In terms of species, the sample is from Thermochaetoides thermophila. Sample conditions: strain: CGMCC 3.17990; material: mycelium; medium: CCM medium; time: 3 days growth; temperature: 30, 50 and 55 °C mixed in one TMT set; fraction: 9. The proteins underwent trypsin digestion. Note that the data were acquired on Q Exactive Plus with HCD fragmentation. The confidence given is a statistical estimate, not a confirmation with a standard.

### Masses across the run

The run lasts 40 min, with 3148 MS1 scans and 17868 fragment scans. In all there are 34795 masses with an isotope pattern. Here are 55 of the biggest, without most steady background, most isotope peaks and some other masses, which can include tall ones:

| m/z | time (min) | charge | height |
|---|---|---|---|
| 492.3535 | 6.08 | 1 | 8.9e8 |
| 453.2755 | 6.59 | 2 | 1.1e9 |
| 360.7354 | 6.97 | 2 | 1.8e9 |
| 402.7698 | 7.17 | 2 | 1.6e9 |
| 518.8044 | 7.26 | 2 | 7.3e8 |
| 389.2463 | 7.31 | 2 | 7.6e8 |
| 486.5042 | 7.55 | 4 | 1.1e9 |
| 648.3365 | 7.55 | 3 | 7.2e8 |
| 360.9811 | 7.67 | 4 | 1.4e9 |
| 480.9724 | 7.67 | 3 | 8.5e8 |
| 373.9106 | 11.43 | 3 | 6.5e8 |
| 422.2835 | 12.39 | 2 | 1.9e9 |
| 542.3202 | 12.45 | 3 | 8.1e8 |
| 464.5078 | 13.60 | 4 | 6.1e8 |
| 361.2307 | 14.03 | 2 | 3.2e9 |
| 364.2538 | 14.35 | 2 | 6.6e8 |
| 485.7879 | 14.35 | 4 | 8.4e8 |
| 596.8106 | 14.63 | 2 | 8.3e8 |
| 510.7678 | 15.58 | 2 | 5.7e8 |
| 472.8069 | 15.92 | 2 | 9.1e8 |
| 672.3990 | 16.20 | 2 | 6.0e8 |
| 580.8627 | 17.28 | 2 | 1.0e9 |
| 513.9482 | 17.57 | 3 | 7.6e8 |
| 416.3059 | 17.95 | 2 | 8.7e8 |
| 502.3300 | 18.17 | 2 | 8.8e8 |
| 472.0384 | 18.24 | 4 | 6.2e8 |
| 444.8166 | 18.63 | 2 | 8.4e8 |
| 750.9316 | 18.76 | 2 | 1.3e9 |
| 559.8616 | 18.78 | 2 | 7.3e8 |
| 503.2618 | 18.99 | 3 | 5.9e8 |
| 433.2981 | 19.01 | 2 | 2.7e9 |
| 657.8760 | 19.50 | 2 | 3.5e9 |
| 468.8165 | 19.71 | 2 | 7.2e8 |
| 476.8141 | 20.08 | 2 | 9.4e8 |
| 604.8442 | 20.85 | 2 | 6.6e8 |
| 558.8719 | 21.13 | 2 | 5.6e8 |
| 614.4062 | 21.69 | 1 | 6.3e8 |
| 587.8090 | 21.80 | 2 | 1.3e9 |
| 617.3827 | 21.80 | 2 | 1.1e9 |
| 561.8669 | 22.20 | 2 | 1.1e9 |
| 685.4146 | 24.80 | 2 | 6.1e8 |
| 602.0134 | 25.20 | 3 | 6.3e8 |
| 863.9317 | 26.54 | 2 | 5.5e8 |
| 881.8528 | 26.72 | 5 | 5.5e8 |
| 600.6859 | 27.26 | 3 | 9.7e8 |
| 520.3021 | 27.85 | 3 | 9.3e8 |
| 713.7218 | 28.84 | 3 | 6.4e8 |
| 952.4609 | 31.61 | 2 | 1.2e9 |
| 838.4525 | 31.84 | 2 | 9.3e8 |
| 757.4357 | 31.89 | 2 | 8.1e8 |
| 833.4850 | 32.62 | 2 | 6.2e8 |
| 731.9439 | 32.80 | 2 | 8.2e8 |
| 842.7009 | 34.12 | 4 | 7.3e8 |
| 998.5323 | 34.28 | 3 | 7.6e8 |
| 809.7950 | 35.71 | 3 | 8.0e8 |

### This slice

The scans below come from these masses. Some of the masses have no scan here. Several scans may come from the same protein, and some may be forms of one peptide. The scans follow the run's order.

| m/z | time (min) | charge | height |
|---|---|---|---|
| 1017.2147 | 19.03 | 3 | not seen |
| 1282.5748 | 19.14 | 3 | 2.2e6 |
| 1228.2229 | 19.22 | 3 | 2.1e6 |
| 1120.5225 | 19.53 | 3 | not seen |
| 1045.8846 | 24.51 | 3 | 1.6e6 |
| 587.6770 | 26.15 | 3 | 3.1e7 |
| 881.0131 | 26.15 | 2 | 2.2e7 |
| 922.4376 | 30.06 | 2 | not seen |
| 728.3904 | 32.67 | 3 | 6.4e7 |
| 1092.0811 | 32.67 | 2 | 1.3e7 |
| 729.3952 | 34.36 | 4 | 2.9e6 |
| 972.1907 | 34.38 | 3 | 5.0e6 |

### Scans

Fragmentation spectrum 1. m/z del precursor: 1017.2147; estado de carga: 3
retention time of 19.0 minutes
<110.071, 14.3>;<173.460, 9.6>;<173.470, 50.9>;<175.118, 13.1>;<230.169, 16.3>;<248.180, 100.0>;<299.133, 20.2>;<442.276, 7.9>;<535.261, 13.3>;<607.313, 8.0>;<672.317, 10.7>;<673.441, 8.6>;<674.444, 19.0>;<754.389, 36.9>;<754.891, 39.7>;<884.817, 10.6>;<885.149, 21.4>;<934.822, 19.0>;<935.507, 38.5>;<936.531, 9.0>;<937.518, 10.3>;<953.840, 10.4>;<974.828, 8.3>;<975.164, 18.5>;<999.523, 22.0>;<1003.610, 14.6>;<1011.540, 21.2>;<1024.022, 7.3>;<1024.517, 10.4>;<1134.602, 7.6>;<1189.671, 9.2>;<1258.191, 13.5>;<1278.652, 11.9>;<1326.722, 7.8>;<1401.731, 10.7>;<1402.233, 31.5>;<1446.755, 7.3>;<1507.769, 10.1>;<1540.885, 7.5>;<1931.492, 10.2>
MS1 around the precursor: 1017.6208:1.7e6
Call: unidentified

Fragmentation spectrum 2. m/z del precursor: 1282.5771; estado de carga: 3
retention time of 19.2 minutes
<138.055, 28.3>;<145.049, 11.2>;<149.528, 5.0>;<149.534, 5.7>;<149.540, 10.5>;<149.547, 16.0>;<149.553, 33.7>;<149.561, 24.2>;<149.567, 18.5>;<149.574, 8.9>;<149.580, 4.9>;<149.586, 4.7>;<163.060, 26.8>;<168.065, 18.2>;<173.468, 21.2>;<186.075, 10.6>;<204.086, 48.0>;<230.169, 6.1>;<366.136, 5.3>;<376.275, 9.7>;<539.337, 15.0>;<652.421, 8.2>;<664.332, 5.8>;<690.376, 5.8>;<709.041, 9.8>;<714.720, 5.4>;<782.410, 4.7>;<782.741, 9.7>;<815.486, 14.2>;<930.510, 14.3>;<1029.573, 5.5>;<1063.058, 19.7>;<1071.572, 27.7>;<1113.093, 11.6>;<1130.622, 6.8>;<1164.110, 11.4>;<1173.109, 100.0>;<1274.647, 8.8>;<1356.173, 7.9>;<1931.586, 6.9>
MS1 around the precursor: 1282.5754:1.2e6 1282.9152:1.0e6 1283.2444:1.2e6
Call: [TMT6plex]-AFGGAGHN[Glycan:HexNAc2Hex8]ATVDYLYK[TMT6plex] with an M+1 precursor
Confidence in the match: very likely
From: Peptide hydrolase (CTHT_0000910, G0RYX4, Chaetomium thermophilum)
Matched peaks: 138.055 is HexNAc fragment oxonium | 168.065 is HexNAc-2H2O oxonium | 186.075 is HexNAc-H2O oxonium | 204.086 is HexNAc oxonium | 230.169 is whole tag | 366.136 is HexHexNAc oxonium | 376.275 is y1 | 539.337 is y2 | 652.421 is y3 | 664.332 is b12^2 | 690.376 is b6 | 714.720 is Y0^3 | 815.486 is y4 | 930.510 is y5 | 1029.573 is y6 | 1071.572 is Y0^2 | 1130.622 is y7 | 1173.109 is Y1^2 | 1274.647 is Y2^2

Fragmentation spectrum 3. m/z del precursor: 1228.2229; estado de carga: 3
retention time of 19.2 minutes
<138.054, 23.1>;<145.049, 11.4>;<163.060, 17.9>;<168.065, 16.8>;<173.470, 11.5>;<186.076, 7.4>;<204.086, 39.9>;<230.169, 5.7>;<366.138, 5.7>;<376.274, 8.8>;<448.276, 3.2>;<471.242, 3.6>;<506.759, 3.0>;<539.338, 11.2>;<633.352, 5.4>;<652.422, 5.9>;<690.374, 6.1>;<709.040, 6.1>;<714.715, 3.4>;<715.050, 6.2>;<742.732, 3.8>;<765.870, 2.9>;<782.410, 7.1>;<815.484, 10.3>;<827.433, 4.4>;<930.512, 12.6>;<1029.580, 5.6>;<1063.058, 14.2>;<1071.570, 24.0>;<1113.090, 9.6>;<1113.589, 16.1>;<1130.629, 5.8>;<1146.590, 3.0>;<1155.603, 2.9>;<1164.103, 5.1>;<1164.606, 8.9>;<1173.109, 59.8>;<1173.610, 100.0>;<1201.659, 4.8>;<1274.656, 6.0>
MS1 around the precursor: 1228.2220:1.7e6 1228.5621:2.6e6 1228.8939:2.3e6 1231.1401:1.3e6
Call: [TMT6plex]-AFGGAGHN[Glycan:HexNAc2Hex7]ATVDYLYK[TMT6plex]
Confidence in the match: very likely
From: Peptide hydrolase (CTHT_0000910, G0RYX4, Chaetomium thermophilum)
Matched peaks: 138.054 is HexNAc fragment oxonium | 168.065 is HexNAc-2H2O oxonium | 186.076 is HexNAc-H2O oxonium | 204.086 is HexNAc oxonium | 230.169 is whole tag | 366.138 is HexHexNAc oxonium | 376.274 is y1 | 448.276 is b2 | 471.242 is b8^2 | 506.759 is b9^2 | 539.338 is y2 | 633.352 is b5 | 652.422 is y3 | 690.374 is b6 | 714.715 is Y0^3 | 715.050 is Y0^3 isotope | 782.410 is y12-NH3^2 | 815.484 is y4 | 827.433 is b7 | 930.512 is y5 | 1029.580 is y6 | 1071.570 is Y0^2 | 1113.589 is y7-NH3 | 1130.629 is y7 | 1173.109 is Y1^2 | 1173.610 is Y1^2 isotope | 1201.659 is y8 | 1274.656 is Y2^2

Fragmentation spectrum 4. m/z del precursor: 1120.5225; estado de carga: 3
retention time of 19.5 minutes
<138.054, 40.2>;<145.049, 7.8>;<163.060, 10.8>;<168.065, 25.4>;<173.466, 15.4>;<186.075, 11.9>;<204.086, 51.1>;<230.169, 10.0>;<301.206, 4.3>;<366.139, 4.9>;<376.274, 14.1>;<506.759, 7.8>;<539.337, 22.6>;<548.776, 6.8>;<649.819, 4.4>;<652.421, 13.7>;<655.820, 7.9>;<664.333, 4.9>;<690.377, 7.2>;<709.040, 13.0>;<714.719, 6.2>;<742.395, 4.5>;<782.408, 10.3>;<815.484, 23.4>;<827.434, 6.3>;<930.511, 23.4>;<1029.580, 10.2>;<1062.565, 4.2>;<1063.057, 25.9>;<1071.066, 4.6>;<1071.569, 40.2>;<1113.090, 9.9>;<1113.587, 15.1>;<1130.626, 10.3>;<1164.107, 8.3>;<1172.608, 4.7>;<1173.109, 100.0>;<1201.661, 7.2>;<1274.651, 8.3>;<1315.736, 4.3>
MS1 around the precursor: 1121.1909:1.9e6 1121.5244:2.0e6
Call: [TMT6plex]-AFGGAGHN[Glycan:HexNAc2Hex5]ATVDYLYK[TMT6plex] with an M+1 precursor
Confidence in the match: very likely
From: Peptide hydrolase (CTHT_0000910, G0RYX4, Chaetomium thermophilum)
Matched peaks: 138.054 is HexNAc fragment oxonium | 168.065 is HexNAc-2H2O oxonium | 186.075 is HexNAc-H2O oxonium | 204.086 is HexNAc oxonium | 230.169 is whole tag | 301.206 is b1 | 366.139 is HexHexNAc oxonium | 376.274 is y1 | 506.759 is b9^2 | 539.337 is y2 | 548.776 is b10-NH3^2 | 652.421 is y3 | 655.820 is b12-NH3^2 | 664.333 is b12^2 | 690.377 is b6 | 714.719 is Y0^3 | 782.408 is y12-NH3^2 | 815.484 is y4 | 827.434 is b7 | 930.511 is y5 | 1029.580 is y6 | 1071.569 is Y0^2 | 1130.626 is y7 | 1173.109 is Y1^2 | 1201.661 is y8 | 1274.651 is Y2^2

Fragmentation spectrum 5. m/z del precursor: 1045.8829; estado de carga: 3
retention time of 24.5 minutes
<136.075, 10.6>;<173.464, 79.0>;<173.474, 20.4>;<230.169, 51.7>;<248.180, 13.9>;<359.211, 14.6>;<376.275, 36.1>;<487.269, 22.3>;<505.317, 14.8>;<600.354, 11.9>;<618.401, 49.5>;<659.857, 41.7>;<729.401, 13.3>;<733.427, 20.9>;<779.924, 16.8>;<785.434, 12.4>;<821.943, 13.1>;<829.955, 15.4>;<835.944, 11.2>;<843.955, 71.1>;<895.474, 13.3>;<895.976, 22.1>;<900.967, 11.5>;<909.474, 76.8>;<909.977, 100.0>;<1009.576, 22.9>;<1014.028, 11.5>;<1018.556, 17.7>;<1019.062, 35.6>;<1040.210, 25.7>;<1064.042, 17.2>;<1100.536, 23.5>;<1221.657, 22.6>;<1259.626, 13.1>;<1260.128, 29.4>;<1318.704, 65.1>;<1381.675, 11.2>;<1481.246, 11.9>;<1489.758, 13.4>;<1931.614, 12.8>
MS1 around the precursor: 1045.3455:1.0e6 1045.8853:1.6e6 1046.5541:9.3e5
Call: [TMT6plex]-EQLGQAEDK[TMT6plex]TQMPPDYIDLEK[TMT6plex]
Confidence in the match: near certain
From: Putative golgi vesicle protein (CTHT_0032960, G0S5H3, Chaetomium thermophilum)
Matched peaks: 136.075 is imm Y | 230.169 is whole tag | 359.211 is b1 | 376.275 is y1 | 487.269 is b2 | 505.317 is y2 | 600.354 is b3 | 618.401 is y3 | 659.857 is y9^2 | 729.401 is b9^2 | 733.427 is y4 | 779.924 is b10^2 | 785.434 is b5 | 843.955 is b11^2 | 900.967 is b12-NH3^2 | 909.474 is b12^2 | 909.977 is b12^2 isotope | 1009.576 is y6 | 1018.556 is y13^2 | 1019.062 is y13^2 isotope | 1040.210 is precursor-NH3^3 | 1064.042 is b15^2 | 1100.536 is b8 | 1221.657 is y8 | 1259.626 is b18^2 | 1260.128 is y18-NH3^2 | 1318.704 is y9

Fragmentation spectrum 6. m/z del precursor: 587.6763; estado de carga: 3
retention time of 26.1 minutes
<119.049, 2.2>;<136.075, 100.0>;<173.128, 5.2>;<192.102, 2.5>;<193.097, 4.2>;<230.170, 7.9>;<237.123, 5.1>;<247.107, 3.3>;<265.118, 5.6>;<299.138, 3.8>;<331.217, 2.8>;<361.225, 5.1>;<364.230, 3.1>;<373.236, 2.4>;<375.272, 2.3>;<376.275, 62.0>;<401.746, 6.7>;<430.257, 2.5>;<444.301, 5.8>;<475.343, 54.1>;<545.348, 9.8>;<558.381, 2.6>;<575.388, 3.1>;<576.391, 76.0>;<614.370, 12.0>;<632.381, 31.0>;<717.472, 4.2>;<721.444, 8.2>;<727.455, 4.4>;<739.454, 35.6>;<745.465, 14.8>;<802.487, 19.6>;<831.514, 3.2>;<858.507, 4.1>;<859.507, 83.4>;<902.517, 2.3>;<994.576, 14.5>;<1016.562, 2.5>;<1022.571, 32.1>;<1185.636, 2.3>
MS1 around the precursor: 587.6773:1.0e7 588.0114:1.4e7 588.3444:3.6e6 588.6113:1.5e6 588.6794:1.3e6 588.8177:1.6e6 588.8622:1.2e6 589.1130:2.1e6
Call: [TMT6plex]-TLTSLGGYYTVK[TMT6plex]
Confidence in the match: near certain
From: Peptide hydrolase (CTHT_0000910, G0RYX4, Chaetomium thermophilum)
Matched peaks: 136.075 is imm Y | 230.170 is whole tag | 237.123 is int. YT-CO | 247.107 is int. YT-H2O | 265.118 is int. YT | 331.217 is b1 | 361.225 is y4-H2O^2 | 376.275 is y1 | 444.301 is b2 | 475.343 is y2 | 545.348 is b3 | 558.381 is y3-H2O | 576.391 is y3 | 614.370 is b4-H2O | 632.381 is b4 | 717.472 is a5 | 721.444 is y4-H2O | 727.455 is b5-H2O | 739.454 is y4 | 745.465 is b5 | 802.487 is b6 | 831.514 is a7 | 859.507 is b7 | 902.517 is y5 | 994.576 is a8 | 1016.562 is y7 | 1022.571 is b8 | 1185.636 is b9

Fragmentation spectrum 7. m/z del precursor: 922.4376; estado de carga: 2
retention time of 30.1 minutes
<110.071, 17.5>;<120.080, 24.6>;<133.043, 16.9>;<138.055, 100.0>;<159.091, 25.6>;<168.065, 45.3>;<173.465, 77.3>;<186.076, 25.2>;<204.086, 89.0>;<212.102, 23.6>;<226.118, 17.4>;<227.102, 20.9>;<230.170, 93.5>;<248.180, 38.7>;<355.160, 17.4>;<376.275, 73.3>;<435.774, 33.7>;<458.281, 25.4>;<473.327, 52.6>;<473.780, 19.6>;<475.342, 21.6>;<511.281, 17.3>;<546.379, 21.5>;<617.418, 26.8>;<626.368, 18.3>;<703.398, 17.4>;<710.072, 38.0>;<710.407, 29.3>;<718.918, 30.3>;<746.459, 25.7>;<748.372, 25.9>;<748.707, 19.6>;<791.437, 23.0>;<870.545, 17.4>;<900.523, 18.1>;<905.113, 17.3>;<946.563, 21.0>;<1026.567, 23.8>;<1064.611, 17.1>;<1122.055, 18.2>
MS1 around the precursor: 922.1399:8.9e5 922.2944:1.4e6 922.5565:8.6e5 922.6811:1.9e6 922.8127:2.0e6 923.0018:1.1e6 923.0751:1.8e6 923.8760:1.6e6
Call: unknown

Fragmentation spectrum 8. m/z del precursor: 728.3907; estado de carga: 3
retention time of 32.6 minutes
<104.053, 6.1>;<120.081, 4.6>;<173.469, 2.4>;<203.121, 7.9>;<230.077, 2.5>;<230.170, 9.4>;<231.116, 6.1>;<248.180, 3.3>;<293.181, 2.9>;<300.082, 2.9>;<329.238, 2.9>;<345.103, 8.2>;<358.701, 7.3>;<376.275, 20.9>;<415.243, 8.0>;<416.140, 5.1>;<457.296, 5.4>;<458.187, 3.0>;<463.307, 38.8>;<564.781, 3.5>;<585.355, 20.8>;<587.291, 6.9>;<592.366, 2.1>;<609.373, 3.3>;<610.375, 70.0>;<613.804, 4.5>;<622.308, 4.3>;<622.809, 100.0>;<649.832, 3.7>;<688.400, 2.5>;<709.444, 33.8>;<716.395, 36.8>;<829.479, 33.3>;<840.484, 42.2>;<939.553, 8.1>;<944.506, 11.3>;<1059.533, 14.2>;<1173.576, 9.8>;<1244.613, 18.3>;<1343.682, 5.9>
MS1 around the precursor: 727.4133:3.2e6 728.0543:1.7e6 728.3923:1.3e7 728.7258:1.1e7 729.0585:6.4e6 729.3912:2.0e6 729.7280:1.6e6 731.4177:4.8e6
Call: [TMT6plex]-VQQMIDDNAVMVFSK[TMT6plex]
Confidence in the match: near certain
From: Glutaredoxin domain-containing protein (CTHT_0068860, G0SH63, Chaetomium thermophilum)
Matched peaks: 104.053 is imm M | 120.081 is imm F | 203.121 is int. VM-CO | 230.077 is int. DN | 230.170 is whole tag | 231.116 is int. VM | 329.238 is b1 | 345.103 is int. DDN | 376.275 is y1 | 416.140 is int. DDNA | 457.296 is b2 | 458.187 is int. IDDN | 463.307 is y2 | 585.355 is b3 | 592.366 is y3-H2O | 610.375 is y3 | 688.400 is a4 | 709.444 is y4 | 716.395 is b4 | 829.479 is b5 | 840.484 is y5 | 939.553 is y6 | 944.506 is b6 | 1059.533 is b7 | 1173.576 is b8 | 1244.613 is b9 | 1343.682 is b10

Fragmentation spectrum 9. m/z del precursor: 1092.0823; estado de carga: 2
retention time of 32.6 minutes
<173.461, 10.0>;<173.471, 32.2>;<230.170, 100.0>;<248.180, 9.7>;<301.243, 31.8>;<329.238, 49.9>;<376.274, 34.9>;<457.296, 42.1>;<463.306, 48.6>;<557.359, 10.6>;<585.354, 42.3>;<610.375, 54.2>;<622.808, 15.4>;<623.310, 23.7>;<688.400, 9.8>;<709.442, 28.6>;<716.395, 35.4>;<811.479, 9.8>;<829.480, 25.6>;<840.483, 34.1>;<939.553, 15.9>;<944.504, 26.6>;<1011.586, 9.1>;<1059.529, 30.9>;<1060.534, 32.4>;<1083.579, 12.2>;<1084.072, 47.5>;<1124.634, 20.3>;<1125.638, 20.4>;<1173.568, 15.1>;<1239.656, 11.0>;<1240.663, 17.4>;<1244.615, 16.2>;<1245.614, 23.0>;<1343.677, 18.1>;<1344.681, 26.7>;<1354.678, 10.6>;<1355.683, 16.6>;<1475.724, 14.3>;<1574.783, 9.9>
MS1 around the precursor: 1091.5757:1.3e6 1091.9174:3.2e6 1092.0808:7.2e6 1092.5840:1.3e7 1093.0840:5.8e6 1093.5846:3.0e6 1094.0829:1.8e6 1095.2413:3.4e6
The same neutral mass as scan 8, in a different charge state and at about the same time. Shared peaks include that scan's b9, b10, y1, y2, y3, y4, y5 and y6.
Call: [TMT6plex]-VQQMIDDNAVMVFSK[TMT6plex]
Confidence in the match: near certain
From: Glutaredoxin domain-containing protein (CTHT_0068860, G0SH63, Chaetomium thermophilum)
Matched peaks: 230.170 is whole tag | 301.243 is a1 | 329.238 is b1 | 376.274 is y1 | 457.296 is b2 | 463.306 is y2 | 557.359 is a3 | 585.354 is b3 | 610.375 is y3 | 688.400 is a4 | 709.442 is y4 | 716.395 is b4 | 829.480 is b5 | 840.483 is y5 | 939.553 is y6 | 944.504 is b6 | 1059.529 is b7 | 1060.534 is b7 isotope | 1124.634 is y8 | 1125.638 is y8 isotope | 1173.568 is b8 | 1239.656 is y9 | 1244.615 is b9 | 1245.614 is b9 isotope | 1343.677 is b10 | 1344.681 is b10 isotope | 1354.678 is y10 | 1355.683 is y10 isotope

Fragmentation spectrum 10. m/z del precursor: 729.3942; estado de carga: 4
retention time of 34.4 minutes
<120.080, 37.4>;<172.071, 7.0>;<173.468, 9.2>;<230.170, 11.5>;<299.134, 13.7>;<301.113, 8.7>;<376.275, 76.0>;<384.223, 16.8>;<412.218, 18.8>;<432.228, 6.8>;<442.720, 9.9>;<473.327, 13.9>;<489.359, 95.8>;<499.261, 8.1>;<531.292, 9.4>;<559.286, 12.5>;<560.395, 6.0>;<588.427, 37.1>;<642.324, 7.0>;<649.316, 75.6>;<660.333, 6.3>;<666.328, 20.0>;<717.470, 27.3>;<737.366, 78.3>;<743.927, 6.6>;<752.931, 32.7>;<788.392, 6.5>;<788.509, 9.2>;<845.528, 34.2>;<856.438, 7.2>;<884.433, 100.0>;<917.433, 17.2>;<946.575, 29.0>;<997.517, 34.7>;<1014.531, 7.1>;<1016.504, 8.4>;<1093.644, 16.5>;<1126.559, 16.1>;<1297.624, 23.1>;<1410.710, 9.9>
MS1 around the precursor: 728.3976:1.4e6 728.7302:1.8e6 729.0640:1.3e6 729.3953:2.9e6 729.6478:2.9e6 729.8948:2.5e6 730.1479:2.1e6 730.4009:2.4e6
Call: [TMT6plex]-SDYAAFIENGIPSGGLFTGAEVLK[TMT6plex]
Confidence in the match: near certain
From: Peptide hydrolase (CTHT_0000910, G0RYX4, Chaetomium thermophilum)
Matched peaks: 120.080 is imm F | 172.071 is int. NG | 230.170 is whole tag | 299.134 is int. PSGG | 301.113 is int. ENG | 376.275 is y1 | 412.218 is int. PSGGL | 432.228 is b2 | 489.359 is y2 | 559.286 is int. PSGGLF | 588.427 is y3 | 666.328 is b4 | 717.470 is y4 | 737.366 is b5 | 743.927 is y13-H2O^2 | 752.931 is y13^2 | 788.509 is y5 | 845.528 is y6 | 856.438 is a6 | 884.433 is b6 | 946.575 is y7 | 997.517 is b7 | 1093.644 is y8 | 1126.559 is b8 | 1297.624 is b10 | 1410.710 is b11

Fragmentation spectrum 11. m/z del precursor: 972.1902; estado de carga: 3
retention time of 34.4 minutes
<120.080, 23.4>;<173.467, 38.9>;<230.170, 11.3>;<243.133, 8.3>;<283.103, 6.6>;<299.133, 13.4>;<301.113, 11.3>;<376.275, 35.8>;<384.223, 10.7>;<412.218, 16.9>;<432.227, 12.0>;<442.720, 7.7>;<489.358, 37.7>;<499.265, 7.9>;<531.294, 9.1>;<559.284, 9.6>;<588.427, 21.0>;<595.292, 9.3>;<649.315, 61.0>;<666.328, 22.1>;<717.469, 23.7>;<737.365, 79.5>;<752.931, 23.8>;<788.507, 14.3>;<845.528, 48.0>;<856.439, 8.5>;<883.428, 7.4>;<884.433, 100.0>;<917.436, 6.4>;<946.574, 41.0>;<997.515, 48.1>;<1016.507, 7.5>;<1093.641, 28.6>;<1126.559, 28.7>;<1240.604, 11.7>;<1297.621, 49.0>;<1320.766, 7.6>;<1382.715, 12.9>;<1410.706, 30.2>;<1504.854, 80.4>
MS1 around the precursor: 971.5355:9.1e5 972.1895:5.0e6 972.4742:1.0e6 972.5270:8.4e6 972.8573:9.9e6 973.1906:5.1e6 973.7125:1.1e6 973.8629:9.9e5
Same neutral mass as scan 10, at another charge and at about the same time. Shared peaks include that scan's y2, y3, y4, y5, y6, y7, y8 and y13^2.
Call: [TMT6plex]-SDYAAFIENGIPSGGLFTGAEVLK[TMT6plex]
Confidence in the match: near certain
From: Peptide hydrolase (CTHT_0000910, G0RYX4, Chaetomium thermophilum)
Matched peaks: 120.080 is imm F | 230.170 is whole tag | 243.133 is int. IE | 283.103 is int. ENG-H2O | 299.133 is int. PSGG | 301.113 is int. ENG | 376.275 is y1 | 412.218 is int. PSGGL | 432.227 is b2 | 489.358 is y2 | 559.284 is int. PSGGLF | 588.427 is y3 | 595.292 is b3 | 666.328 is b4 | 717.469 is y4 | 737.365 is b5 | 752.931 is y13^2 | 788.507 is y5 | 845.528 is y6 | 856.439 is a6 | 884.433 is b6 | 946.574 is y7 | 997.515 is b7 | 1093.641 is y8 | 1126.559 is b8 | 1240.604 is b9 | 1297.621 is b10 | 1320.766 is y11 | 1382.715 is a11 | 1410.706 is b11 | 1504.854 is y13

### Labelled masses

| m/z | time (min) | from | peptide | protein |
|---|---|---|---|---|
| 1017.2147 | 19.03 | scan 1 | not assigned | - |
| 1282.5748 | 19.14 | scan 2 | [TMT6plex]-AFGGAGHN[Glycan:HexNAc2Hex8]ATVDYLYK[TMT6plex] with an M+1 precursor | Peptide hydrolase (G0RYX4) |
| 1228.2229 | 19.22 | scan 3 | [TMT6plex]-AFGGAGHN[Glycan:HexNAc2Hex7]ATVDYLYK[TMT6plex] | Peptide hydrolase (G0RYX4) |
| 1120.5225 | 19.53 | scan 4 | [TMT6plex]-AFGGAGHN[Glycan:HexNAc2Hex5]ATVDYLYK[TMT6plex] with an M+1 precursor | Peptide hydrolase (G0RYX4) |
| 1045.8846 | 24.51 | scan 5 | [TMT6plex]-EQLGQAEDK[TMT6plex]TQMPPDYIDLEK[TMT6plex] | Putative golgi vesicle protein (G0S5H3) |
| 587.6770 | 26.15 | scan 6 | [TMT6plex]-TLTSLGGYYTVK[TMT6plex] | Peptide hydrolase (G0RYX4) |
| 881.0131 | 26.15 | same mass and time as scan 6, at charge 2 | [TMT6plex]-TLTSLGGYYTVK[TMT6plex] | Peptide hydrolase (G0RYX4) |
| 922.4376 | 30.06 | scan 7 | not assigned | - |
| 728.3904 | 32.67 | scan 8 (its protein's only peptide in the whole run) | [TMT6plex]-VQQMIDDNAVMVFSK[TMT6plex] | Glutaredoxin domain-containing protein (G0SH63) (rests on one peptide) |
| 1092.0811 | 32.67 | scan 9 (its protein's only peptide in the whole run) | [TMT6plex]-VQQMIDDNAVMVFSK[TMT6plex] | Glutaredoxin domain-containing protein (G0SH63) (rests on one peptide) |
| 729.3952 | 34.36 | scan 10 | [TMT6plex]-SDYAAFIENGIPSGGLFTGAEVLK[TMT6plex] | Peptide hydrolase (G0RYX4) |
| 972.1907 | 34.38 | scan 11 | [TMT6plex]-SDYAAFIENGIPSGGLFTGAEVLK[TMT6plex] | Peptide hydrolase (G0RYX4) |

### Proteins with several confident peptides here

- Scans 2, 3, 4, 6, 10 and 11: 3 peptides of Peptide hydrolase (CTHT_0000910, G0RYX4, Chaetomium thermophilum). These scans cover residues 65-92 and 388-411 of its 509 residues.